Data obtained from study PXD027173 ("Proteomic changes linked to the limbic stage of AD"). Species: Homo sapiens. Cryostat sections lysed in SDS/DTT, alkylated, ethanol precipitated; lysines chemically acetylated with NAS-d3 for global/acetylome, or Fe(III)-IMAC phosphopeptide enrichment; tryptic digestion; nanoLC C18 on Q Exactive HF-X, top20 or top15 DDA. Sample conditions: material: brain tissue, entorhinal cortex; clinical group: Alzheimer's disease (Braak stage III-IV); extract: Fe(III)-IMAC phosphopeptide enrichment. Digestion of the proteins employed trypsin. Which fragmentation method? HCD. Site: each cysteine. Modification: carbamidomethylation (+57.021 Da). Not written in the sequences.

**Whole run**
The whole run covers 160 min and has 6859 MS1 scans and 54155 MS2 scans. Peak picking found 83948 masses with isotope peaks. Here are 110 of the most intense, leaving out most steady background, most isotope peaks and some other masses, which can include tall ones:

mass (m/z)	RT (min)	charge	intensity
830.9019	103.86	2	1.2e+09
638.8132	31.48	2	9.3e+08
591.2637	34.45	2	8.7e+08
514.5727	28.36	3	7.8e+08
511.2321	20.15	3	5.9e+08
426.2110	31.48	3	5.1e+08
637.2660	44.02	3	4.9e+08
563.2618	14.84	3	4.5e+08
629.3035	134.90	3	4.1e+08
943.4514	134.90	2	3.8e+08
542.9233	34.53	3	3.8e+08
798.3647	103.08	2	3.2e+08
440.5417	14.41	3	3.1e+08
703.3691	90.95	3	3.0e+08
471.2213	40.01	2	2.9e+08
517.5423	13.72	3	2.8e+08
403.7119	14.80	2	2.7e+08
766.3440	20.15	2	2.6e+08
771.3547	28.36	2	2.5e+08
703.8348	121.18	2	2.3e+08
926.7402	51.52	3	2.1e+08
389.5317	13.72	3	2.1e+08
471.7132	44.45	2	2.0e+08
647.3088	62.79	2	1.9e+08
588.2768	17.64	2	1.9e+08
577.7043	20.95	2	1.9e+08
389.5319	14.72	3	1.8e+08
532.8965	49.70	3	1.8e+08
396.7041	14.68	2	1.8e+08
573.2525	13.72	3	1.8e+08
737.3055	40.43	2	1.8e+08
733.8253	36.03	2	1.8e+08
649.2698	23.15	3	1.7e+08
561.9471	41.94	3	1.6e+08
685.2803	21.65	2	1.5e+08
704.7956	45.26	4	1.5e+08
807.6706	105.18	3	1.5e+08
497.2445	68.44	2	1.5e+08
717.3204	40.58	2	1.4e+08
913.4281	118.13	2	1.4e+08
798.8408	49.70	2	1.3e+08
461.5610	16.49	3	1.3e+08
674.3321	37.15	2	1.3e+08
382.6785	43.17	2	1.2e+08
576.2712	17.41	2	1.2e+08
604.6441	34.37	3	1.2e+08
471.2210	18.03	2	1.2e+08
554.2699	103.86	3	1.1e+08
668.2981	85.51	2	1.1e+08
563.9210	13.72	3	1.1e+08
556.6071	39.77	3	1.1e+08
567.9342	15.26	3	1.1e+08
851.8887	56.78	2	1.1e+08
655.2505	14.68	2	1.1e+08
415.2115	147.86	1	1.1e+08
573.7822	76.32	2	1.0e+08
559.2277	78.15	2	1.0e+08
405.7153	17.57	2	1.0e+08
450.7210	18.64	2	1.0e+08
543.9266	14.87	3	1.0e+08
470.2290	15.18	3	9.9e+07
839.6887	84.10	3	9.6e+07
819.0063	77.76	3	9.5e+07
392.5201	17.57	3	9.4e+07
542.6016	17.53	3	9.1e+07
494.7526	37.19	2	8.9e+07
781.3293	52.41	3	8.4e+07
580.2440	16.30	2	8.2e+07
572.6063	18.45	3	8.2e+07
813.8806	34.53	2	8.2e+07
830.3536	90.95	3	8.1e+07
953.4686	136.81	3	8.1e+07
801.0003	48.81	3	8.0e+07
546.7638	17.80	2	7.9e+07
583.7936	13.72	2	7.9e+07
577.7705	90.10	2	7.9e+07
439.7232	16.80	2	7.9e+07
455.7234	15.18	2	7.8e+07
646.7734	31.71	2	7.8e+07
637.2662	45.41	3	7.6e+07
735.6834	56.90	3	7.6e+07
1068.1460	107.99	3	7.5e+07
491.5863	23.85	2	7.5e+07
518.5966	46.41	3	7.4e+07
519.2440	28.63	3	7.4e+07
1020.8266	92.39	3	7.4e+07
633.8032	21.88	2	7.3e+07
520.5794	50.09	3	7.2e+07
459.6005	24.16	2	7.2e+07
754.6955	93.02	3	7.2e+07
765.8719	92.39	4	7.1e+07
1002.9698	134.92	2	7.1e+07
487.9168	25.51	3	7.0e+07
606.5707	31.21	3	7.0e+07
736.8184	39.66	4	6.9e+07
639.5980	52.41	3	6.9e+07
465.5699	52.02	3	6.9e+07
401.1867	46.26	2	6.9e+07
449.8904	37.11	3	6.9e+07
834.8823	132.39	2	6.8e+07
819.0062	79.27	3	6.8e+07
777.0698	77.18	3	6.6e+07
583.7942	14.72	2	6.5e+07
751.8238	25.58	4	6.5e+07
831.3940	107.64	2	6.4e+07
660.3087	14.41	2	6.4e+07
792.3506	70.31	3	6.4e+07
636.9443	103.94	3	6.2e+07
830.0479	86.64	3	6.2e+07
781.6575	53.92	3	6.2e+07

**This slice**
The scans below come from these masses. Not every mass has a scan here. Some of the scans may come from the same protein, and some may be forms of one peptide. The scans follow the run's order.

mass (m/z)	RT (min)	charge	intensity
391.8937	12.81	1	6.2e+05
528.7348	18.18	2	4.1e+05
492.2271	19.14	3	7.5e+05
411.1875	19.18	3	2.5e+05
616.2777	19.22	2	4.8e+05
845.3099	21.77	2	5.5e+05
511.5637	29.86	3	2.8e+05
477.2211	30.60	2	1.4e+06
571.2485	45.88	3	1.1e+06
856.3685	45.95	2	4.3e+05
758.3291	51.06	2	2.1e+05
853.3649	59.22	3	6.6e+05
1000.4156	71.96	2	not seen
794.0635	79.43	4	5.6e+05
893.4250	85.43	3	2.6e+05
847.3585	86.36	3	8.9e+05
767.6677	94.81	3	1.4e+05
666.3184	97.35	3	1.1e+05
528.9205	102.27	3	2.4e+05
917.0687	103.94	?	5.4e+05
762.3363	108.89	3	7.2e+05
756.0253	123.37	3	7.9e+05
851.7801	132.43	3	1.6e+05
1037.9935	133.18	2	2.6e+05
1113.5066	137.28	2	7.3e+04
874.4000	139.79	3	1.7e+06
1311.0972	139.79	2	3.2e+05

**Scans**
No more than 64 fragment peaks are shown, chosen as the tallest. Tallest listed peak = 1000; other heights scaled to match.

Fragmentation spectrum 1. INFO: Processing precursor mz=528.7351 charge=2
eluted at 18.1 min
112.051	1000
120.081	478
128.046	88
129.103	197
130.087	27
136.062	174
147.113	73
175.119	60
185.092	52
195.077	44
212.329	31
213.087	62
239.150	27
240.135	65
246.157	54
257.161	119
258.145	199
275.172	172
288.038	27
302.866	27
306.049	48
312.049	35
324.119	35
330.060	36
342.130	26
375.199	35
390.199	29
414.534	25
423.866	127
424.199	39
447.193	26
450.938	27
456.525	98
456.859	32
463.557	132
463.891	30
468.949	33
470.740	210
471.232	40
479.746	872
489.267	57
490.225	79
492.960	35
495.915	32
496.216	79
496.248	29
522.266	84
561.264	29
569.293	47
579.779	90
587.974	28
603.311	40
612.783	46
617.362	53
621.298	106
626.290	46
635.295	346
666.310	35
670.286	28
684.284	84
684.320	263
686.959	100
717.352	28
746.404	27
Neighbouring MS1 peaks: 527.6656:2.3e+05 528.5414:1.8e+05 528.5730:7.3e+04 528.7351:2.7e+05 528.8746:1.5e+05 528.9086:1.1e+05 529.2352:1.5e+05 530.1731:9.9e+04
Interpreted peaks:
| m/z | ion |
|---|---|
| 147.11 | y1+ +K |
| 275.17 | y2+ +Q |
| 390.20 | y3+ +D |
| 489.27 | y4+ +V |
| 617.36 | y5+ +K |
| 746.40 | y6+ +E |
| 129.10 | y1-H2O+ |
| 130.09 | y1-NH3+ |
| 257.16 | y2-H2O+ |
| 258.15 | y2-NH3+ |
| 213.09 | b2-H3PO4+ |
| 342.13 | b3-H3PO4+ |
| 569.29 | b5-H3PO4+ |
| 684.32 | b6-H3PO4+ |
| 479.75 | p-H3PO4++ |
Candidate sequences:
  [+42.0106]-S[+79.9663]TEKVDQK, 75%
  [+42.0106]-ST[+79.9663]EKVDQK, 25%
Localization is not certain.

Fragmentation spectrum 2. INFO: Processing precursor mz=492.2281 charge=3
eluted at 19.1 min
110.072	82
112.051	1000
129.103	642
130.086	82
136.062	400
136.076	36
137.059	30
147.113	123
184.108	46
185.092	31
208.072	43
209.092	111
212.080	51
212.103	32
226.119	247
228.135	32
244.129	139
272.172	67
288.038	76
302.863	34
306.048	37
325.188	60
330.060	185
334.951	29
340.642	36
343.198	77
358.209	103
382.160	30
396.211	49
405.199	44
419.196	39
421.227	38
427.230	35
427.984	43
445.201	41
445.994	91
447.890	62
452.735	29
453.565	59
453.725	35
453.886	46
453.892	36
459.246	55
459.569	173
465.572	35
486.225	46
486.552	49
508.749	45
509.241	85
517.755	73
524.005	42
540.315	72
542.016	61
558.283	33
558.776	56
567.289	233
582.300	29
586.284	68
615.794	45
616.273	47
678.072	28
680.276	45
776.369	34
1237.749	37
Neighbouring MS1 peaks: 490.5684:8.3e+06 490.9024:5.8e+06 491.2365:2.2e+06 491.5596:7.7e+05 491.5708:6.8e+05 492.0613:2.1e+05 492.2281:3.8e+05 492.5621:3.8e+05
Interpreted peaks:
| m/z | ion |
|---|---|
| 147.11 | y1+ +K |
| 358.21 | y3+ +PN |
| 445.20 | y7++ |
| 616.27 | y10++ +VQD |
| 453.89 | y11+++ +K |
| 244.13 | b2+ +DK |
| 343.20 | b3+ +V |
| 586.28 | b5+ +QD |
| 419.20 | b7++ +NH |
| 129.10 | y1-H2O+ |
| 130.09 | y1-NH3+ |
| 427.23 | y4-H3PO4+ |
| 540.32 | y5-H3PO4+ |
| 396.21 | y7-H3PO4++ |
| 453.73 | y8-H3PO4++ |
| 517.76 | y9-H3PO4++ |
| 567.29 | y10-H3PO4++ |
| 226.12 | b2-H2O+ |
| 325.19 | b3-H2O+ |
| 558.78 | b10-H3PO4++ |
| 615.79 | b11-H3PO4++ |
| 459.57 | p-H3PO4+++ |
| 486.23 | p-H2O+++ |
| 486.55 | p-NH3+++ |
| 110.07 | immonium H |
Candidate sequences:
  DKVQDNHLS[+79.9663]PNK, 99%

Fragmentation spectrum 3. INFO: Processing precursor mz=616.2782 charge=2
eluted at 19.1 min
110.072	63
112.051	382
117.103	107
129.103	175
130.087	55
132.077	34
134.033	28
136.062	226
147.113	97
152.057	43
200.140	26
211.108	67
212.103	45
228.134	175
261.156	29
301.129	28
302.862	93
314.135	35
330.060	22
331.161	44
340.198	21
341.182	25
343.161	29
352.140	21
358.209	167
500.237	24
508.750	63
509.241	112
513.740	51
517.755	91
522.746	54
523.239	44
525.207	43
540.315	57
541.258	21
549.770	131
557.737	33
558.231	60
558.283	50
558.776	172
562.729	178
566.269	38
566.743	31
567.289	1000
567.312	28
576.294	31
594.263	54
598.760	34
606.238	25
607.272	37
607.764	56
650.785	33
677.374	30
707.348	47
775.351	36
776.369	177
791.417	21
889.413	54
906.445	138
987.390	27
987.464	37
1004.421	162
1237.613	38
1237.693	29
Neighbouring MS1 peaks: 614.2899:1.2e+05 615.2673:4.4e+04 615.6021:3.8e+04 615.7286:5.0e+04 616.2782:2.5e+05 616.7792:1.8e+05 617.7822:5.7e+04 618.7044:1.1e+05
Against scan 2, the neutral mass is about 243.12 Da lighter. Recurring here: that scan's y1+ and y3+. Shifted by that mass: that scan's b5+ to 343.16 (b3+ here).
Interpreted peaks:
| m/z | ion |
|---|---|
| 147.11 | y1+ +K |
| 261.16 | y2+ +N |
| 358.21 | y3+ +P |
| 525.21 | y4+ +S[+79.9663] |
| 775.35 | y6+ +HL |
| 1004.42 | y8+ +DN |
| 566.74 | y9++ +Q |
| 228.13 | b2+ +VQ |
| 343.16 | b3+ +D |
| 594.26 | b5+ +NH |
| 707.35 | b6+ +L |
| 129.10 | y1-H2O+ |
| 130.09 | y1-NH3+ |
| 340.20 | y3-H2O+ |
| 341.18 | y3-NH3+ |
| 540.32 | y5-H3PO4+ |
| 677.37 | y6-H3PO4+ |
| 791.42 | y7-H3PO4+ |
| 906.45 | y8-H3PO4+ |
| 987.39 | y8-NH3+ |
| 517.76 | y9-H3PO4++ |
| 557.74 | y9-H2O++ |
| 558.23 | y9-NH3++ |
| 211.11 | b2-NH3+ |
| 776.37 | b7-H3PO4+ |
| 987.46 | b9-H3PO4+ |
| 200.14 | a2+ |
| 566.27 | a5+ |
| 567.29 | p-H3PO4++ |
| 607.27 | p-H2O++ |
| 607.76 | p-NH3++ |
| 212.10 | PN internal |
| 110.07 | immonium H |
Candidate sequences:
  VQDNHLS[+79.9663]PNK, 99%

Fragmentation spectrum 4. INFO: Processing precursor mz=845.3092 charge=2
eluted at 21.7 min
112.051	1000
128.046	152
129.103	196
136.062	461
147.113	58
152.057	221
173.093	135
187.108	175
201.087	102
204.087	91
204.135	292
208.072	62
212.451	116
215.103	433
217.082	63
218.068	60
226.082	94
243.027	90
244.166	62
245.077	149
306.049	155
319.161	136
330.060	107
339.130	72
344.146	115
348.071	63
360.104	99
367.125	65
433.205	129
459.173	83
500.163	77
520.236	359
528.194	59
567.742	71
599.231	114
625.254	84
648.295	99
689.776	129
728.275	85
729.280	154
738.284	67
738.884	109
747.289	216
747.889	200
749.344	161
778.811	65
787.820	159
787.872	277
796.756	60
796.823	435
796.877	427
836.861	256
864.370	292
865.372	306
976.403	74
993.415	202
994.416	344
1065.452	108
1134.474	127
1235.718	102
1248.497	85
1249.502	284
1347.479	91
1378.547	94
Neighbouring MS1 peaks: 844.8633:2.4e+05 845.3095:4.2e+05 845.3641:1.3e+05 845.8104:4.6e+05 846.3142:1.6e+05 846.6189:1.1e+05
Interpreted peaks:
| m/z | ion |
|---|---|
| 147.11 | y1+ +K |
| 204.14 | y2+ +G |
| 319.16 | y3+ +D |
| 433.21 | y4+ +N |
| 520.24 | y5+ +S |
| 648.30 | y6+ +Q |
| 749.34 | y7+ +T |
| 864.37 | y8+ +D |
| 993.42 | y9+ +E |
| 215.10 | b2+ +VD |
| 344.15 | b3+ +E |
| 459.17 | b4+ +D |
| 129.10 | y1-H2O+ |
| 1248.50 | y12-H3PO4+ |
| 528.19 | b5-H3PO4+ |
| 599.23 | b6-H3PO4+ |
| 728.28 | b7-H3PO4+ |
| 187.11 | a2+ |
| 360.10 | DED internal |
| 865.37 | y8+ isotope |
Candidate sequences:
  VDEDS[+79.9663]AEDTQSNDGK, 99%

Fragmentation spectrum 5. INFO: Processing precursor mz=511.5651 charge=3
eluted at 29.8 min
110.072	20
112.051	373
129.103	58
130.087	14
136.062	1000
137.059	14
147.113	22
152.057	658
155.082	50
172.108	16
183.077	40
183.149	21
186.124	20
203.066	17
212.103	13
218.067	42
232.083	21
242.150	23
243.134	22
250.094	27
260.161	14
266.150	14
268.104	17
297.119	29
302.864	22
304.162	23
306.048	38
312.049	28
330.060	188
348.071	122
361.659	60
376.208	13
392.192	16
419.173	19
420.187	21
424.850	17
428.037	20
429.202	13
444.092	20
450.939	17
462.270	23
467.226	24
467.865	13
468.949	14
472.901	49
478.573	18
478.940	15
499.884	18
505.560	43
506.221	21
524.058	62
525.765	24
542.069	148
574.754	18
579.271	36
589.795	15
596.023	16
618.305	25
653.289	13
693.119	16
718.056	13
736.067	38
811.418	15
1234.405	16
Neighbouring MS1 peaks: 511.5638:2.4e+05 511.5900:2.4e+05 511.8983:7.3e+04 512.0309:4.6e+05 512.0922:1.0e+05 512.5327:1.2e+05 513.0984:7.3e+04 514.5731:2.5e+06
Interpreted peaks:
| m/z | ion |
|---|---|
| 260.16 | y2+ +QL |
| 376.21 | y6++ |
| 574.75 | y9++ +TES[+79.9663] |
| 242.15 | y2-H2O+ |
| 243.13 | y2-NH3+ |
| 525.77 | y9-H3PO4++ |
| 589.80 | y11-H3PO4++ |
| 618.31 | y12-H3PO4++ |
| 183.08 | b2-NH3+ |
| 297.12 | b4-NH3+ |
| 172.11 | a2+ |
| 505.56 | p-H2O+++ |
| 110.07 | immonium H |
Candidate sequences:
  QAGGATES[+79.9663]PKEHQL, 70%
  QAGGAT[+79.9663]ESPKEHQL, 20%
Localization is not certain.

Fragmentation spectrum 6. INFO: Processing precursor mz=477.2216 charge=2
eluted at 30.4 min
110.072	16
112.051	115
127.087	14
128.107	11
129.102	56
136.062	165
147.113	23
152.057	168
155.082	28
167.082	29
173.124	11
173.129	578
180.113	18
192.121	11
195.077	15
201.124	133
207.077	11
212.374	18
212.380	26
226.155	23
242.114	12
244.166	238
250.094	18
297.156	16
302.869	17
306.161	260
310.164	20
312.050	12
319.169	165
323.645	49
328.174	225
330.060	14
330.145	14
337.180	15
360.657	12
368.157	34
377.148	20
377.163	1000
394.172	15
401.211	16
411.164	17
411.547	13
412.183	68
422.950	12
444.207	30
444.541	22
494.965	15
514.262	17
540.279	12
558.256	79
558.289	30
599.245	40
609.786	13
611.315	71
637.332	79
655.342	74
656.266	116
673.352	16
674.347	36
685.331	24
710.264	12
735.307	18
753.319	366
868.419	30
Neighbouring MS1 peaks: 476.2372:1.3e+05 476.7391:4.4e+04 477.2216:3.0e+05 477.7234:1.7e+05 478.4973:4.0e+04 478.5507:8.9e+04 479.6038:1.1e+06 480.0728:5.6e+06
Interpreted peaks:
| m/z | ion |
|---|---|
| 147.11 | y1+ +K |
| 244.17 | y2+ +P |
| 411.16 | y3+ +S[+79.9663] |
| 599.25 | y5+ +ST |
| 656.27 | y6+ +G |
| 753.32 | y7+ +P |
| 377.16 | y7++ |
| 201.12 | b2+ +SL |
| 129.10 | y1-H2O+ |
| 226.16 | y2-H2O+ |
| 558.29 | y6-H3PO4+ |
| 655.34 | y7-H3PO4+ |
| 735.31 | y7-H2O+ |
| 328.17 | y7-H3PO4++ |
| 368.16 | y7-H2O++ |
| 173.13 | a2+ |
| 127.09 | PG-CO internal |
| 155.08 | PG internal |
| 242.11 | PGS internal |
Candidate sequences:
  SLPGSTS[+79.9663]PK, 95%

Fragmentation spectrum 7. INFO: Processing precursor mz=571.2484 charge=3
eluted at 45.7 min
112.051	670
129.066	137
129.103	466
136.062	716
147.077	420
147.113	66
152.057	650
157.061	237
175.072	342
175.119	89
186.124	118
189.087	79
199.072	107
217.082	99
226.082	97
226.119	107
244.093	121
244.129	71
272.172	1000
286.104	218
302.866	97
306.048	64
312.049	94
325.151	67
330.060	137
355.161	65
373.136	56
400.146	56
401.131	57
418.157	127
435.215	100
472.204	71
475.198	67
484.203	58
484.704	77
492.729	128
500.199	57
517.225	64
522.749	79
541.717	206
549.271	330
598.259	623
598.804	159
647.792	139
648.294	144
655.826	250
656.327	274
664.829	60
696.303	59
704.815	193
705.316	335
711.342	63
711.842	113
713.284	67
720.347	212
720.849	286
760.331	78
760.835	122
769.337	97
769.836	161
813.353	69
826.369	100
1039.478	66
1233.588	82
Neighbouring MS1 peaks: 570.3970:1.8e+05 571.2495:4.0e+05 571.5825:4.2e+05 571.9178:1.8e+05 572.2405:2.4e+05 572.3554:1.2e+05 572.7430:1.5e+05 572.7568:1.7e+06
Interpreted peaks:
| m/z | ion |
|---|---|
| 175.12 | y1+ +R |
| 272.17 | y2+ +P |
| 355.16 | y6++ |
| 484.20 | y8++ +EE |
| 541.72 | y9++ +D |
| 598.26 | y10++ +L |
| 647.79 | y11++ +V |
| 704.82 | y12++ +N |
| 769.34 | y13++ +E |
| 175.07 | b2+ +SS |
| 418.16 | b4+ +EN |
| 517.23 | b5+ +V |
| 435.22 | y8-H3PO4++ |
| 475.20 | y8-H2O++ |
| 492.73 | y9-H3PO4++ |
| 549.27 | y10-H3PO4++ |
| 598.80 | y11-H3PO4++ |
| 655.83 | y12-H3PO4++ |
| 696.30 | y12-NH3++ |
| 720.35 | y13-H3PO4++ |
| 760.33 | y13-H2O++ |
| 157.06 | b2-H2O+ |
| 286.10 | b3-H2O+ |
| 400.15 | b4-H2O+ |
| 401.13 | b4-NH3+ |
| 500.20 | b5-NH3+ |
| 147.08 | a2+ |
| 189.09 | SE-CO internal |
| 199.07 | SE-H2O internal |
| 217.08 | SE internal |
| 226.08 | EN-H2O internal |
| 244.09 | EN internal |
| 373.14 | EEGG internal |
| 648.29 | y11++ isotope |
| 656.33 | y12-H3PO4++ isotope |
| 720.85 | y13-H3PO4++ isotope |
| 760.84 | y13-H2O++ isotope |
| 769.84 | y13++ isotope |
Candidate sequences:
  SSENVLDEEGGRS[+79.9663]PR, 99%

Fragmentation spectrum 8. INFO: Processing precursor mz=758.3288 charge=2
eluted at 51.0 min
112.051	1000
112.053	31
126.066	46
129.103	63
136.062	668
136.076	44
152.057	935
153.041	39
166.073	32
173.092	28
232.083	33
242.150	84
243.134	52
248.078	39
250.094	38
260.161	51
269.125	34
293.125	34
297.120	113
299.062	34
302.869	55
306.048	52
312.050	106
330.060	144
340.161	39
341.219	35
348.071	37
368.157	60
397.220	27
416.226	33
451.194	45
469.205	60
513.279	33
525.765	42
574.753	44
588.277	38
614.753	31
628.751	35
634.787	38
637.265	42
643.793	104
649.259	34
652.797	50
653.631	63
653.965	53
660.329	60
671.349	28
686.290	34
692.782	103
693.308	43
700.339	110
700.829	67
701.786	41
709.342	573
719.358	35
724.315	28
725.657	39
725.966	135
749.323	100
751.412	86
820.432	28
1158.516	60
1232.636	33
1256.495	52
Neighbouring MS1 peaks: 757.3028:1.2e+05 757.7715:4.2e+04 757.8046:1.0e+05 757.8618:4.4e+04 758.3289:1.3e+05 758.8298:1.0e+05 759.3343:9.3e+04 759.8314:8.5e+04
Interpreted peaks:
| m/z | ion |
|---|---|
| 260.16 | y2+ +QL |
| 397.22 | y3+ +H |
| 751.41 | y6+ +PKE |
| 574.75 | y9++ +TES[+79.9663] |
| 297.12 | b4+ |
| 368.16 | b5+ +A |
| 469.21 | b6+ +T |
| 1256.50 | b12+ |
| 628.75 | b12++ |
| 692.78 | b13++ +Q |
| 242.15 | y2-H2O+ |
| 243.13 | y2-NH3+ |
| 820.43 | y7-H3PO4+ |
| 525.77 | y9-H3PO4++ |
| 451.19 | b6-H2O+ |
| 1158.52 | b12-H3PO4+ |
| 643.79 | b13-H3PO4++ |
| 269.13 | a4+ |
| 340.16 | a5+ |
| 709.34 | p-H3PO4++ |
| 749.32 | p-H2O++ |
Candidate sequences:
  [-17.0265]-QAGGATES[+79.9663]PKEHQL, 98%

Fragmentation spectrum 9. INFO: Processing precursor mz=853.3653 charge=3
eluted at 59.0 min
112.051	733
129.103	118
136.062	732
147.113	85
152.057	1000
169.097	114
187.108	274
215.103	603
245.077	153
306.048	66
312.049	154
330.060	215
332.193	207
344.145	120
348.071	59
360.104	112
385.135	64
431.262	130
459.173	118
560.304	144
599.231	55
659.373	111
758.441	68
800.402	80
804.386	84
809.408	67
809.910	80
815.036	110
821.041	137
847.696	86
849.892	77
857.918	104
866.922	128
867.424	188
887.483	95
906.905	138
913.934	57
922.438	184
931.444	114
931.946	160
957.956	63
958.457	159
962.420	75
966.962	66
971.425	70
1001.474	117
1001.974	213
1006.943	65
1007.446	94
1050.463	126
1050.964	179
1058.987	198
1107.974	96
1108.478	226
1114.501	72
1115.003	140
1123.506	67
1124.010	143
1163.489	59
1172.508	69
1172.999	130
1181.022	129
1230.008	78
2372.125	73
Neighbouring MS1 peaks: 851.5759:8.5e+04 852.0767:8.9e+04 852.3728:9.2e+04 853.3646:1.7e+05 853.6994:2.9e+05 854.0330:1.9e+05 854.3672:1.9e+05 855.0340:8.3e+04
Relative to scan 4, the neutral mass is about 868.47 Da heavier. Shared peaks include that scan's b2+, b3+, b4+ and y1+.
Interpreted peaks:
| m/z | ion |
|---|---|
| 147.11 | y1+ +K |
| 332.19 | y3+ +GQ |
| 431.26 | y4+ +V |
| 560.30 | y5+ +E |
| 659.37 | y6+ +V |
| 758.44 | y7+ +V |
| 887.48 | y8+ +E |
| 906.91 | y16++ |
| 971.43 | y17++ +E |
| 1006.94 | y18++ +A |
| 1050.46 | y19++ +S |
| 1107.97 | y20++ +D |
| 1230.01 | y22++ +DE |
| 215.10 | b2+ +VD |
| 344.15 | b3+ +E |
| 459.17 | b4+ +D |
| 129.10 | y1-H2O+ |
| 800.40 | y15-H3PO4++ |
| 857.92 | y16-H3PO4++ |
| 922.44 | y17-H3PO4++ |
| 962.42 | y17-H2O++ |
| 957.96 | y18-H3PO4++ |
| 1001.47 | y19-H3PO4++ |
| 1058.99 | y20-H3PO4++ |
| 1123.51 | y21-H3PO4++ |
| 1163.49 | y21-H2O++ |
| 1181.02 | y22-H3PO4++ |
| 599.23 | b6-H2O+ |
| 187.11 | a2+ |
| 847.70 | p-NH3+++ |
| 360.10 | DED internal |
| 1001.97 | y19-H3PO4++ isotope |
| 1007.45 | y18++ isotope |
| 1050.96 | y19++ isotope |
| 1108.48 | y20++ isotope |
| 1124.01 | y21-H3PO4++ isotope |
Candidate sequences:
  VDEDSAEDTQS[+79.9663]NDGKEVVEVGQK, 65%
  VDEDSAEDT[+79.9663]QSNDGKEVVEVGQK, 35%
Localization is not certain.

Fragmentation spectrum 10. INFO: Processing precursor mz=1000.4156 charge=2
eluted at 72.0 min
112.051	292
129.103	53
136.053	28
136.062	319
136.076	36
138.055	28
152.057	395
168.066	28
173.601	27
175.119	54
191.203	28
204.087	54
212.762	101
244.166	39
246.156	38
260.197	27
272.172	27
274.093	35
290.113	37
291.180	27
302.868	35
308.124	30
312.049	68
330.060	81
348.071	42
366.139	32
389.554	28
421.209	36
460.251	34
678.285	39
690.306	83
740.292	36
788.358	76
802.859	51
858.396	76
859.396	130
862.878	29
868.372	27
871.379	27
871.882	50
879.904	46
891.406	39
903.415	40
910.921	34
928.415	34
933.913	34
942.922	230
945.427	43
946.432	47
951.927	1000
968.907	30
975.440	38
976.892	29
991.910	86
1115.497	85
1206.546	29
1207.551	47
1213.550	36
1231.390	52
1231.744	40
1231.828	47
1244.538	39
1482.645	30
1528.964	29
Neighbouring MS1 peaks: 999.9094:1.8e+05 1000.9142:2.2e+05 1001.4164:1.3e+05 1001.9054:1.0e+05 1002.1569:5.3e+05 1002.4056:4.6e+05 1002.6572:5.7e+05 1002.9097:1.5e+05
Interpreted peaks:
| m/z | ion |
|---|---|
| 175.12 | y1+ +R |
| 246.16 | y2+ +A |
| 308.12 | b3+ +GSY |
| 421.21 | b4+ +L |
| 788.36 | b7+ +THE |
| 859.40 | b8+ +A |
| 290.11 | b3-H2O+ |
| 1213.55 | b12-H3PO4+ |
| 991.91 | p-NH3++ |
| 136.08 | immonium Y |
Candidate sequences:
  GSYLTHEAS[+79.9663]GLDEQGEAR, 80%

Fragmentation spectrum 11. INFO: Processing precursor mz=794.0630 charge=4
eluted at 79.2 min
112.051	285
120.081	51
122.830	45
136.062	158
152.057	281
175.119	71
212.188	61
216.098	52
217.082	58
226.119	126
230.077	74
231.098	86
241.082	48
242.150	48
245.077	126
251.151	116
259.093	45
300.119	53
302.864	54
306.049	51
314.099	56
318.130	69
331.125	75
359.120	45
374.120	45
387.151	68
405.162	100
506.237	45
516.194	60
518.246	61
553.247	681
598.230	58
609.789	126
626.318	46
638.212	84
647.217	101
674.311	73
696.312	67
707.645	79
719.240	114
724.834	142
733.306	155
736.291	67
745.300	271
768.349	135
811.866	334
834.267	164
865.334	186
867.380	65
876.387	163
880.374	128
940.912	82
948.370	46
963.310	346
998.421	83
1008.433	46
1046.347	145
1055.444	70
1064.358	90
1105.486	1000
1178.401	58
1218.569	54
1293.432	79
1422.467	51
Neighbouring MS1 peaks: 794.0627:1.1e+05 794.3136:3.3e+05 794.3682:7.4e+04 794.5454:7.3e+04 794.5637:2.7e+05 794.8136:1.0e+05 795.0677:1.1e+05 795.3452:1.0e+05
Interpreted peaks:
| m/z | ion |
|---|---|
| 175.12 | y1+ +R |
| 216.10 | y5+++ |
| 733.31 | y6+ +S |
| 880.37 | y7+ +F |
| 1008.43 | y8+ +Q |
| 1105.49 | y9+ +P |
| 553.25 | y9++ |
| 1218.57 | y10+ +I |
| 609.79 | y10++ |
| 674.31 | y11++ +E |
| 724.83 | y12++ +T |
| 768.35 | y13++ +S |
| 811.87 | y14++ +S |
| 876.39 | y15++ +E |
| 940.91 | y16++ +E |
| 998.42 | y17++ +D |
| 1055.44 | y18++ +N |
| 251.15 | b2+ +HL |
| 719.24 | b6+ |
| 834.27 | b7+ +D |
| 963.31 | b8+ +E |
| 1064.36 | b9+ +T |
| 1178.40 | b10+ +N |
| 1293.43 | b11+ +D |
| 647.22 | b11++ |
| 1422.47 | b12+ +E |
| 867.38 | y15-H2O++ |
| 506.24 | b5-H3PO4+ |
| 736.29 | b7-H3PO4+ |
| 865.33 | b8-H3PO4+ |
| 1046.35 | b9-H2O+ |
| 598.23 | b11-H3PO4++ |
| 638.21 | b11-H2O++ |
| 217.08 | ES internal |
| 226.12 | PQ internal |
| 230.08 | ND internal |
| 231.10 | ET internal |
| 241.08 | EE-H2O internal |
| 245.08 | ED internal |
| 259.09 | EE internal |
| 300.12 | STE-H2O internal |
| 318.13 | STE internal |
| 331.13 | TND internal |
| 359.12 | NDE internal |
| 374.12 | DEE internal |
| 405.16 | ESST internal |
| 120.08 | immonium F |
Candidate sequences:
  HLGS[+79.9663]EDDETNDEESSTEIPQFSSCSHR, 99%

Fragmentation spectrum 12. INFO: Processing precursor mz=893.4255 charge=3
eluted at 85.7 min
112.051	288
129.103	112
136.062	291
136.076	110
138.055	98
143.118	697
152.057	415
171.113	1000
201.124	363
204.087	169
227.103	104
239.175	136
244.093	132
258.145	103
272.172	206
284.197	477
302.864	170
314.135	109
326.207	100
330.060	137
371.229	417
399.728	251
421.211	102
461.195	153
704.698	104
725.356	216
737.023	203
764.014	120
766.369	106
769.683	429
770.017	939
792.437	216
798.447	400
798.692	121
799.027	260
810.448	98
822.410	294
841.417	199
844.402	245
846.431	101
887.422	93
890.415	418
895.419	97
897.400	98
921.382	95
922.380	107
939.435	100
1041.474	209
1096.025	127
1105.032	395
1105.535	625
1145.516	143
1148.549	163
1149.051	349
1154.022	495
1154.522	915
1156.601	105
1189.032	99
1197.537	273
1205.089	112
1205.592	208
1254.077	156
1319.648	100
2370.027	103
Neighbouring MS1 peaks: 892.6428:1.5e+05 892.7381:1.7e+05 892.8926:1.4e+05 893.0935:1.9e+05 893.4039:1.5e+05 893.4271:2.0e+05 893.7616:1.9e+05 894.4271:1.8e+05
Interpreted peaks:
| m/z | ion |
|---|---|
| 890.42 | y7+ |
| 897.40 | y15++ |
| 1154.02 | y20++ |
| 1197.54 | y21++ +S |
| 798.69 | y21+++ |
| 1254.08 | y22++ +L |
| 171.11 | b2+ +AV |
| 284.20 | b3+ +L |
| 371.23 | b4+ +S |
| 129.10 | y1-H2O+ |
| 258.15 | y2-H2O+ |
| 792.44 | y7-H3PO4+ |
| 1105.03 | y20-H3PO4++ |
| 1145.52 | y20-NH3++ |
| 1148.55 | y21-H3PO4++ |
| 1189.03 | y21-NH3++ |
| 1205.09 | y22-H3PO4++ |
| 143.12 | a2+ |
| 887.42 | p-NH3+++ |
| 314.14 | SPE internal |
| 136.08 | immonium Y |
| 799.03 | y21+++ isotope |
| 1105.54 | y20-H3PO4++ isotope |
| 1149.05 | y21-H3PO4++ isotope |
| 1154.52 | y20++ isotope |
| 1205.59 | y22-H3PO4++ isotope |
Candidate sequences:
  AVLSPESSIYTTASAKT[+79.9663]PPRS[+79.9663]PEK isolated at M+1, 30%
  AVLSPESSIY[+79.9663]TTASAKTPPRS[+79.9663]PEK isolated at M+1, 15%
Localization is not certain.

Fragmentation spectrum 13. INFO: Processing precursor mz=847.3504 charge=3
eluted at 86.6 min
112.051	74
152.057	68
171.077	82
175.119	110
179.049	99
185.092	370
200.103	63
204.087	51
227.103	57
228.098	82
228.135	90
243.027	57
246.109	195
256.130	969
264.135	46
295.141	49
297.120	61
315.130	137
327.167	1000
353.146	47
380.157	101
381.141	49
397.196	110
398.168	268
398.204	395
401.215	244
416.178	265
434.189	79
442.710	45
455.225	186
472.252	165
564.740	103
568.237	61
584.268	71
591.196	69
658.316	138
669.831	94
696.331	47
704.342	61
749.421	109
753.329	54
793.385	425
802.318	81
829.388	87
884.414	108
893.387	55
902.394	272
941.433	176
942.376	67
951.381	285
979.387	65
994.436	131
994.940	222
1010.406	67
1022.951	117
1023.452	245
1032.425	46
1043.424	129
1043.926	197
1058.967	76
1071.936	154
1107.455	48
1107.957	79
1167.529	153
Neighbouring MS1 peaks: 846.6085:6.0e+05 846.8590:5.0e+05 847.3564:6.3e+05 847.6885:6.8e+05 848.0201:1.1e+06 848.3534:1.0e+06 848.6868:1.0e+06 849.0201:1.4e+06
Interpreted peaks: none made
Candidate sequences: unidentified

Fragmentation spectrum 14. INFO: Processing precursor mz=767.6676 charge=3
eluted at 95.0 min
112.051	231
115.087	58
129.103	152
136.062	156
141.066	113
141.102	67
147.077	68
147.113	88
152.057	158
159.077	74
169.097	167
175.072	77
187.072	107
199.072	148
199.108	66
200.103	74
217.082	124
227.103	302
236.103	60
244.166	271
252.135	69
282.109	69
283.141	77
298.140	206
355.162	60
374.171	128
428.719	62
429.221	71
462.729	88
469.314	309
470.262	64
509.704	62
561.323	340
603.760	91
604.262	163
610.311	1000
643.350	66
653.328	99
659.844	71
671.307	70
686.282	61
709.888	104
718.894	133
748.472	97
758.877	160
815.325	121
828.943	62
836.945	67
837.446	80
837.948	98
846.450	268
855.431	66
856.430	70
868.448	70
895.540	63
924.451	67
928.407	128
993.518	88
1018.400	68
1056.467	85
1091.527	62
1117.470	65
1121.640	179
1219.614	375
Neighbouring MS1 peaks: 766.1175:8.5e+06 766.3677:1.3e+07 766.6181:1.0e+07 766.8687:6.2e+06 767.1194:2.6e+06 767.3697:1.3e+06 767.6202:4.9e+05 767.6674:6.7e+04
Interpreted peaks:
| m/z | ion |
|---|---|
| 147.11 | y1+ +K |
| 686.28 | y5+ |
| 815.33 | y6+ +E |
| 928.41 | y7+ +L |
| 1056.47 | y8+ +Q |
| 175.07 | b2+ +SS |
| 1018.40 | b9+ |
| 509.70 | b9++ |
| 1117.47 | b10+ +V |
| 129.10 | y1-H2O+ |
| 147.08 | a2+ |
Candidate sequences:
  SSSS[+79.9663]PQHLNVQQLEDM[+15.9949]YNK, 70%
  SSS[+79.9663]SPQHLNVQQLEDM[+15.9949]YNK, 15%
Localization is not certain.

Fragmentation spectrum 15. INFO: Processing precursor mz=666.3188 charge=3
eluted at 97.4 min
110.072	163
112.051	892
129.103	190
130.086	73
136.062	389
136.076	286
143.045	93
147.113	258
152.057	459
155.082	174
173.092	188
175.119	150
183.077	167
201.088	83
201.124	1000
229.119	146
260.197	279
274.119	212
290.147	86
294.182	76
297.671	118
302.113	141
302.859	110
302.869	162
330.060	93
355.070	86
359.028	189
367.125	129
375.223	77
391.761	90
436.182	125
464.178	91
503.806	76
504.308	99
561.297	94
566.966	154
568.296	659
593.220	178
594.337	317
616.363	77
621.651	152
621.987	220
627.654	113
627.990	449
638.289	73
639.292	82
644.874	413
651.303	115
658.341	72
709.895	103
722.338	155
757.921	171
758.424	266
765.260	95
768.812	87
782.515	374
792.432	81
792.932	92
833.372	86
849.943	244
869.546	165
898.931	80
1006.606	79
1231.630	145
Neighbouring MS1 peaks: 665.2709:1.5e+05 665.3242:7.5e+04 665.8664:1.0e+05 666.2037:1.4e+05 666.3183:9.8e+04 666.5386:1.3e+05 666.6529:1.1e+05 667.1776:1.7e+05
Interpreted peaks:
| m/z | ion |
|---|---|
| 147.11 | y1+ +K |
| 260.20 | y2+ +L |
| 782.52 | y8+ |
| 391.76 | y8++ |
| 869.55 | y9+ +S |
| 1006.61 | y10+ +H |
| 503.81 | y10++ |
| 616.36 | y12++ +PQ |
| 644.87 | y13++ +G |
| 757.92 | y15++ +PE |
| 898.93 | y17++ +DS[+79.9663] |
| 201.09 | b2+ +EA |
| 129.10 | y1-H2O+ |
| 130.09 | y1-NH3+ |
| 792.43 | y16-H3PO4++ |
| 849.94 | y17-H3PO4++ |
| 183.08 | b2-H2O+ |
| 173.09 | a2+ |
| 110.07 | immonium H |
| 758.42 | y15++ isotope |
| 792.93 | y16-H3PO4++ isotope |
Candidate sequences:
  EADS[+79.9663]PEGPQHSPLAAGLLK, 99%

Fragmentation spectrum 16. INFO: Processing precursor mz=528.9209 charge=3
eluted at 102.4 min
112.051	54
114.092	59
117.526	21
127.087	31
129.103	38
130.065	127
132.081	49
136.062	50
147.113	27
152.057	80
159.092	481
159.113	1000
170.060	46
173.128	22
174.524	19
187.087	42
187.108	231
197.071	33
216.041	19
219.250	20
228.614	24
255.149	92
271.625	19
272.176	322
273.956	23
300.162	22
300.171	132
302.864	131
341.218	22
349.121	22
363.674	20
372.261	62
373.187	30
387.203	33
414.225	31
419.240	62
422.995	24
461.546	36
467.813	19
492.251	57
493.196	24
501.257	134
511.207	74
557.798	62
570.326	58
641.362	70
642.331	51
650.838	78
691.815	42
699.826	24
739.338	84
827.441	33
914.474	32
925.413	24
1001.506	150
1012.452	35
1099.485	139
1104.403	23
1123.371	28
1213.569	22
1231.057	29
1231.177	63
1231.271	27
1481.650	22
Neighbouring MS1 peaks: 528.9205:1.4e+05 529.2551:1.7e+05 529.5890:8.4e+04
Interpreted peaks:
| m/z | ion |
|---|---|
| 147.11 | y1+ +K |
| 372.26 | y3+ +PK |
| 739.34 | y6+ +AES[+79.9663] |
| 925.41 | y7+ +W |
| 1012.45 | y8+ +S |
| 1099.49 | y9+ +S |
| 699.83 | y11++ +WL |
| 187.11 | b2+ +SV |
| 373.19 | b3+ +W |
| 129.10 | y1-H2O+ |
| 570.33 | y5-H3PO4+ |
| 641.36 | y6-H3PO4+ |
| 827.44 | y7-H3PO4+ |
| 414.23 | y7-H3PO4++ |
| 914.47 | y8-H3PO4+ |
| 1001.51 | y9-H3PO4+ |
| 501.26 | y9-H3PO4++ |
| 557.80 | y10-H3PO4++ |
| 650.84 | y11-H3PO4++ |
| 642.33 | b6-H2O+ |
| 159.11 | a2+ |
| 272.18 | WL-CO internal |
| 300.17 | WL internal |
| 387.20 | WLS internal |
| 159.09 | immonium W |
Candidate sequences:
  SVWLSSWAES[+79.9663]PKK, 99%

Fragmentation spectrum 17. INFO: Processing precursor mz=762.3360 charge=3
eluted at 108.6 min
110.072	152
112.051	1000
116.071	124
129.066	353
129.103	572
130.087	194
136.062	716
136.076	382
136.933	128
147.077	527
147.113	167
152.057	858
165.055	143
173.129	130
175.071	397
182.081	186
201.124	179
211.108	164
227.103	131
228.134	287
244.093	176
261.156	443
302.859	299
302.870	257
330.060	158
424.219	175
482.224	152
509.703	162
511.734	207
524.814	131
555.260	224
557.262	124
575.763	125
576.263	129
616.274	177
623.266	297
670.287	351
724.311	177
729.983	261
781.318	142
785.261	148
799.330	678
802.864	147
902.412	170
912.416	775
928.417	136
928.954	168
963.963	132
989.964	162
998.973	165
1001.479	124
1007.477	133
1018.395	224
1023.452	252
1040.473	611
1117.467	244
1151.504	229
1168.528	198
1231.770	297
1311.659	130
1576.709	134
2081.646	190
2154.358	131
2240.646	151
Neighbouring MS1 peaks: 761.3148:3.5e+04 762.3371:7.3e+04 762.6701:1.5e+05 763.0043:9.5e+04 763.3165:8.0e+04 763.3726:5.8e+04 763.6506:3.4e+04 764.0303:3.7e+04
Interpreted peaks:
| m/z | ion |
|---|---|
| 147.11 | y1+ +K |
| 261.16 | y2+ +N |
| 424.22 | y3+ +Y |
| 555.26 | y4+ +M |
| 670.29 | y5+ +D |
| 799.33 | y6+ +E |
| 912.42 | y7+ +L |
| 1040.47 | y8+ +Q |
| 1168.53 | y9+ +Q |
| 928.95 | y15++ |
| 175.07 | b2+ +SS |
| 1018.40 | b9+ |
| 509.70 | b9++ |
| 1117.47 | b10+ +V |
| 623.27 | b11++ +Q |
| 129.10 | y1-H2O+ |
| 130.09 | y1-NH3+ |
| 781.32 | y6-H2O+ |
| 1023.45 | y8-NH3+ |
| 511.73 | y8-H2O++ |
| 1151.50 | y9-NH3+ |
| 575.76 | y9-H2O++ |
| 244.09 | b3-H2O+ |
| 147.08 | a2+ |
| 228.13 | LN internal |
| 110.07 | immonium H |
| 136.08 | immonium Y |
| 576.26 | y9-H2O++ isotope |
Candidate sequences:
  SSSS[+79.9663]PQHLNVQQLEDMYNK, 70%
  SSS[+79.9663]SPQHLNVQQLEDMYNK, 25%
Localization is not certain.

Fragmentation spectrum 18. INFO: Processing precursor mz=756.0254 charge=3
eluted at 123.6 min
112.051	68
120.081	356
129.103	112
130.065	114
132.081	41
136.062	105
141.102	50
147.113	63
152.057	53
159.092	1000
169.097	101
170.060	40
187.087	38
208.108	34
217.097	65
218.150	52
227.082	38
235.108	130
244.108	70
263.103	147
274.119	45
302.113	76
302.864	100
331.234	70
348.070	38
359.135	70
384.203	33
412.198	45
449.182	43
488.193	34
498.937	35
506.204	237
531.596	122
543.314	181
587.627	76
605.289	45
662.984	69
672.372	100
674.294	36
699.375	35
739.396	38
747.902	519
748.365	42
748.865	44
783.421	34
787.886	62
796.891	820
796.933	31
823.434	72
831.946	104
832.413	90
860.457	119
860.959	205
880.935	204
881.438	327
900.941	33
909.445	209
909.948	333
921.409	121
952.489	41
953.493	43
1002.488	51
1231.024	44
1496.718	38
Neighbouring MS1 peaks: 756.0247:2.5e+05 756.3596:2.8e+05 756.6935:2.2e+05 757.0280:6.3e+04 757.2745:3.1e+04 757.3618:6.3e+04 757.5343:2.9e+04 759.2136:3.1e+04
Interpreted peaks:
| m/z | ion |
|---|---|
| 147.11 | y1+ +K |
| 218.15 | y2+ +A |
| 331.23 | y3+ +L |
| 543.31 | y5+ +PD |
| 921.41 | y8+ +PNS[+79.9663] |
| 748.37 | y13++ |
| 796.89 | y14++ +P |
| 832.41 | y15++ +A |
| 880.94 | y16++ +P |
| 909.45 | y17++ +G |
| 1002.49 | y18++ +W |
| 263.10 | b2+ +FD |
| 449.18 | b3+ +W |
| 506.20 | b4+ +G |
| 674.29 | b6+ +PA |
| 129.10 | y1-H2O+ |
| 823.43 | y8-H3PO4+ |
| 699.38 | y13-H3PO4++ |
| 747.90 | y14-H3PO4++ |
| 787.89 | y14-H2O++ |
| 783.42 | y15-H3PO4++ |
| 831.95 | y16-H3PO4++ |
| 860.46 | y17-H3PO4++ |
| 900.94 | y17-NH3++ |
| 953.49 | y18-H3PO4++ |
| 488.19 | b4-H2O+ |
| 235.11 | a2+ |
| 141.10 | PA-CO internal |
| 169.10 | PA internal |
| 244.11 | WG internal |
| 274.12 | DW-CO internal |
| 302.11 | DW internal |
| 359.14 | DWG internal |
| 412.20 | WGPA internal |
| 672.37 | PPTTFK internal |
| 120.08 | immonium F |
| 159.09 | immonium W |
| 748.87 | y13++ isotope |
| 860.96 | y17-H3PO4++ isotope |
| 881.44 | y16++ isotope |
| 909.95 | y17++ isotope |
Candidate sequences:
  FDWGPAPPTTFKPNS[+79.9663]PDLAK, 99%

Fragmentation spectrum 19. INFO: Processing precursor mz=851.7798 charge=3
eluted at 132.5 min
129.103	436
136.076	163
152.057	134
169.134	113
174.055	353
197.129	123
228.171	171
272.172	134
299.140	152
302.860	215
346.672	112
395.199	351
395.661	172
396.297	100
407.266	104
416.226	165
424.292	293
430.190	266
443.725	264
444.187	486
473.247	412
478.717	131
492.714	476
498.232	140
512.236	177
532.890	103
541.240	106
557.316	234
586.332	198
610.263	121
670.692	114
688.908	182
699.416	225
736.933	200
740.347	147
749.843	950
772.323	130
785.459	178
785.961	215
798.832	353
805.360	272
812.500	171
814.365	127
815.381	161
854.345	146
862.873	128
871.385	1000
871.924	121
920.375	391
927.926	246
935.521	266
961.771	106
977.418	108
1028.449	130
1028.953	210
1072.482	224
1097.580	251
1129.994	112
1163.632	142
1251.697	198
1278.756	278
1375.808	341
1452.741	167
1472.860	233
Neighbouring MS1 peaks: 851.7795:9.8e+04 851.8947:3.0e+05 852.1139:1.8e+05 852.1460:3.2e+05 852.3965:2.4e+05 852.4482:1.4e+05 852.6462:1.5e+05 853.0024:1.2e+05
Interpreted peaks:
| m/z | ion |
|---|---|
| 416.23 | y4+ |
| 473.25 | y5+ +G |
| 586.33 | y6+ +L |
| 699.42 | y7+ +L |
| 812.50 | y8+ +L |
| 1278.76 | y13+ |
| 1375.81 | y14+ +P |
| 1472.86 | y15+ +P |
| 736.93 | y15++ |
| 785.46 | y16++ +P |
| 395.66 | b6++ |
| 444.19 | b7++ +P |
| 492.71 | b8++ +P |
| 541.24 | b9++ +P |
| 498.23 | b4-H3PO4+ |
| 346.67 | b6-H3PO4++ |
| 395.20 | b7-H3PO4++ |
| 443.73 | b8-H3PO4++ |
| 935.52 | b18-H3PO4++ |
| 785.96 | y16++ isotope |
Candidate sequences:
  ERET[+79.9663]PPPPPPPPAANLLLLGPSGR, 99%

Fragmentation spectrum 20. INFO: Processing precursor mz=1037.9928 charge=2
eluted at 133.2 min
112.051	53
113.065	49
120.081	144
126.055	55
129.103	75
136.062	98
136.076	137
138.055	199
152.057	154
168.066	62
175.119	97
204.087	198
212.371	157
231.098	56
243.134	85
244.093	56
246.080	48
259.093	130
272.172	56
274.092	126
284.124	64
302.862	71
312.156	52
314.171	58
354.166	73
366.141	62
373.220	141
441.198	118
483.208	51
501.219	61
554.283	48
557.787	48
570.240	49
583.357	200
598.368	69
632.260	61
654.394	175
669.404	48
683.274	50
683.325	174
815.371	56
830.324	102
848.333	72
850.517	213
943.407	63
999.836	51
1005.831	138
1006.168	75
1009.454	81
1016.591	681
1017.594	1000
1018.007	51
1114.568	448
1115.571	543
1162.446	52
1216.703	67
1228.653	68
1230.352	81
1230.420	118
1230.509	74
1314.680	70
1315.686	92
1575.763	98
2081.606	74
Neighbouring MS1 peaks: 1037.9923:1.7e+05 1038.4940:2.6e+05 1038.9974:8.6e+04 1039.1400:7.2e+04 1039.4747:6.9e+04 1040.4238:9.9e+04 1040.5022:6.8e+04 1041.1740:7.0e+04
Interpreted peaks:
| m/z | ion |
|---|---|
| 175.12 | y1+ +R |
| 373.22 | y3+ +PT |
| 583.36 | y5+ +PL |
| 654.39 | y6+ +A |
| 850.52 | y8+ +PV |
| 1114.57 | y10+ +PS[+79.9663] |
| 557.79 | y10++ |
| 1314.68 | y12+ +SI |
| 259.09 | b2+ +EE |
| 501.22 | b4+ +LE |
| 632.26 | b5+ +M |
| 848.33 | b7+ +ES |
| 1016.59 | y10-H3PO4+ |
| 1216.70 | y12-H3PO4+ |
| 354.17 | b3-H2O+ |
| 483.21 | b4-H2O+ |
| 830.32 | b7-H2O+ |
| 943.41 | b8-H2O+ |
| 231.10 | a2+ |
| 1115.57 | y10+ isotope |
| 1315.69 | y12+ isotope |
Candidate sequences:
  EELEMESIPS[+79.9663]PVAPLPTR, 99%

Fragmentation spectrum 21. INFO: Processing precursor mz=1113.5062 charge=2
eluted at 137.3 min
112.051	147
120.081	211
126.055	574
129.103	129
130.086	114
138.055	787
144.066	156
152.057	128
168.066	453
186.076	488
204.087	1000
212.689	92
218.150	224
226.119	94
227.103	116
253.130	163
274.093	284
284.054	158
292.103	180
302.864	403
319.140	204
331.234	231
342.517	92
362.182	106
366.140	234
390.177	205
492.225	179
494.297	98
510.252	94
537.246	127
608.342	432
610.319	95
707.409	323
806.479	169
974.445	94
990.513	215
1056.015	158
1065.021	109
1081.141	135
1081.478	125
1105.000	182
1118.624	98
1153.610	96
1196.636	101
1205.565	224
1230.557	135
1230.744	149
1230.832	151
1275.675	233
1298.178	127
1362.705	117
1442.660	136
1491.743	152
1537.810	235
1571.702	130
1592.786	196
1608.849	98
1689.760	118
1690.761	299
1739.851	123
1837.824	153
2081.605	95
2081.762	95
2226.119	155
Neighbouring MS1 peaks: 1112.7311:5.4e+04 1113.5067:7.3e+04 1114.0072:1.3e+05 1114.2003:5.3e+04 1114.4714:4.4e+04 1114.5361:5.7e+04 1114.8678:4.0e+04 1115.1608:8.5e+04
Interpreted peaks:
| m/z | ion |
|---|---|
| 218.15 | y2+ +AK |
| 331.23 | y3+ +I |
| 494.30 | y4+ +Y |
| 608.34 | y5+ +N |
| 707.41 | y6+ +V |
| 806.48 | y7+ +V |
| 1689.76 | y14+ |
| 319.14 | b3+ +FGN |
| 390.18 | b4+ +A |
| 537.25 | b5+ +F |
| 129.10 | y1-H2O+ |
| 130.09 | y1-NH3+ |
| 1571.70 | y13-NH3+ |
| 362.18 | a4+ |
| 1105.00 | p-NH3++ |
| 120.08 | immonium F |
Candidate sequences:
  FGNAFTEEDS[+79.9663]ELVVNYIAK, 85%
  FGNAFT[+79.9663]EEDSELVVNYIAK, 15%
Localization is not certain.

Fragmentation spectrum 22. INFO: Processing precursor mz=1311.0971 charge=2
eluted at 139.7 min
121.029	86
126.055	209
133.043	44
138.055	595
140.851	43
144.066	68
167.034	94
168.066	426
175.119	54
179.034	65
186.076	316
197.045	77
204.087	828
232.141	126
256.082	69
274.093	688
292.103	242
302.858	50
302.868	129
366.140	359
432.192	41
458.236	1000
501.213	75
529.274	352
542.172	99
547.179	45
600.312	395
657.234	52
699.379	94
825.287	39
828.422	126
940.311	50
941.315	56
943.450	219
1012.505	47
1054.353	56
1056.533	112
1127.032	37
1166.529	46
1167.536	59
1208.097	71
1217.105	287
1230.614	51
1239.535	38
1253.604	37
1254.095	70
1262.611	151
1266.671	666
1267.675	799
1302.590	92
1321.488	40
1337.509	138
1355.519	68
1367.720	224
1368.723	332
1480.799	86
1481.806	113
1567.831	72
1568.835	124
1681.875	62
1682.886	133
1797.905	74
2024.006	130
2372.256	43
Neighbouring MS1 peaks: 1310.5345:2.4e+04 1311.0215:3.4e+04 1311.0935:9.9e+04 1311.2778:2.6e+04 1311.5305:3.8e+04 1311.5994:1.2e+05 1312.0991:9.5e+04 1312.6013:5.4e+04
Interpreted peaks:
| m/z | ion |
|---|---|
| 175.12 | y1+ +R |
| 232.14 | y2+ +G |
| 458.24 | y4+ +PE |
| 529.27 | y5+ +A |
| 600.31 | y6+ +A |
| 699.38 | y7+ +V |
| 828.42 | y8+ +E |
| 943.45 | y9+ +D |
| 1056.53 | y10+ +L |
| 1266.67 | y12+ +PL |
| 1367.72 | y13+ +T |
| 1480.80 | y14+ +L |
| 1567.83 | y15+ +S |
| 1681.88 | y16+ +N |
| 432.19 | b4+ |
| 825.29 | b7+ +S[+79.9663]PE |
| 940.31 | b8+ +D |
| 1054.35 | b9+ +N |
| 1355.52 | b12+ +SLT |
| 501.21 | b5-H3PO4+ |
| 1337.51 | b12-H2O+ |
| 1302.59 | p-NH3++ |
| 133.04 | immonium C(cam) |
| 941.32 | b8+ isotope |
| 1267.68 | y12+ isotope |
| 1368.72 | y13+ isotope |
| 1481.81 | y14+ isotope |
| 1568.84 | y15+ isotope |
Candidate sequences:
  TGLCS[+79.9663]PEDNSLTPLLDEVAAPEGR, 98%

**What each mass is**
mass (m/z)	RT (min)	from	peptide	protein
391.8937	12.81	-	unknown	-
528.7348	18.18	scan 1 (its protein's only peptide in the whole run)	[+42.0106]-S[+79.9663]TEKVDQK (site uncertain)	BSCL2 (rests on one peptide)
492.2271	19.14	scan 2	DKVQDNHLS[+79.9663]PNK	KCNB1
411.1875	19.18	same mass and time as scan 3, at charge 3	VQDNHLS[+79.9663]PNK	KCNB1
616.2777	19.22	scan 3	VQDNHLS[+79.9663]PNK	KCNB1
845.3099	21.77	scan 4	VDEDS[+79.9663]AEDTQSNDGK	SLK
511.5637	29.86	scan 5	QAGGATES[+79.9663]PKEHQL (site uncertain)	PCDH9
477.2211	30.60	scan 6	SLPGSTS[+79.9663]PK	KCNB1
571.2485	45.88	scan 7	SSENVLDEEGGRS[+79.9663]PR	MAST3
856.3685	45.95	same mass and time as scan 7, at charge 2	SSENVLDEEGGRS[+79.9663]PR	MAST3
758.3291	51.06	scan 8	[-17.0265]-QAGGATES[+79.9663]PKEHQL	PCDH9
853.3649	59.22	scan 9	VDEDSAEDTQS[+79.9663]NDGKEVVEVGQK (site uncertain)	SLK
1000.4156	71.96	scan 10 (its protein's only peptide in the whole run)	GSYLTHEAS[+79.9663]GLDEQGEAR (uncertain)	CADM4, if the peptide is right (rests on one peptide)
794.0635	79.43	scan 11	HLGS[+79.9663]EDDETNDEESSTEIPQFSSCSHR	MAST3
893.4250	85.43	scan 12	AVLSPESSIYTTASAKT[+79.9663]PPRS[+79.9663]PEK isolated at M+1 (only a guess)	KCNB1, if the peptide is right
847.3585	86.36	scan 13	unknown	-
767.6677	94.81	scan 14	SSSS[+79.9663]PQHLNVQQLEDM[+15.9949]YNK (site uncertain)	KCNB1
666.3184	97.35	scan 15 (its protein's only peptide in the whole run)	EADS[+79.9663]PEGPQHSPLAAGLLK	MARCHF2 (rests on one peptide)
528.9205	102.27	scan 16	SVWLSSWAES[+79.9663]PKK	SH3PXD2A
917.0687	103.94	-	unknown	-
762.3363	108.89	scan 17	SSSS[+79.9663]PQHLNVQQLEDMYNK (site uncertain)	KCNB1
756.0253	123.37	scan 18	FDWGPAPPTTFKPNS[+79.9663]PDLAK	PCDH9
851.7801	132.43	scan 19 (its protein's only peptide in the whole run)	ERET[+79.9663]PPPPPPPPAANLLLLGPSGR	NYAP1 (rests on one peptide)
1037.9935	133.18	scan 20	EELEMESIPS[+79.9663]PVAPLPTR	KCNB1
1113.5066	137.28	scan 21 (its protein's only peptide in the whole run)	FGNAFTEEDS[+79.9663]ELVVNYIAK (site uncertain)	MERTK (rests on one peptide)
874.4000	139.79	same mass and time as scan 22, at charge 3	TGLCS[+79.9663]PEDNSLTPLLDEVAAPEGR	FAM171A2
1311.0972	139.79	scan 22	TGLCS[+79.9663]PEDNSLTPLLDEVAAPEGR	FAM171A2

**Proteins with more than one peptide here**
- Scans 2, 3, 6, 14, 17 and 20: 5 peptides of Potassium voltage-gated channel subfamily B member 1 (KCNB1, Q14721). These scans cover residues 476-487, 517-535, 558-575 and 777-785 of its 858 residues. Scan 12 may belong here too.
- Scans 4 and 9: 2 peptides of STE20-like serine/threonine-protein kinase (SLK, Q9H2G2). These scans cover residues 561-583 of its 1235 residues.
- Scans 5, 8 and 18: 2 peptides of Protocadherin-9 (PCDH9, Q9HC56). These scans cover residues 918-937 and 1224-1237 of its 1237 residues.
- Scans 7 and 11: 2 peptides of Microtubule-associated serine/threonine-protein kinase 3 (MAST3, O60307). These scans cover residues 134-148 and 677-703 of its 1309 residues.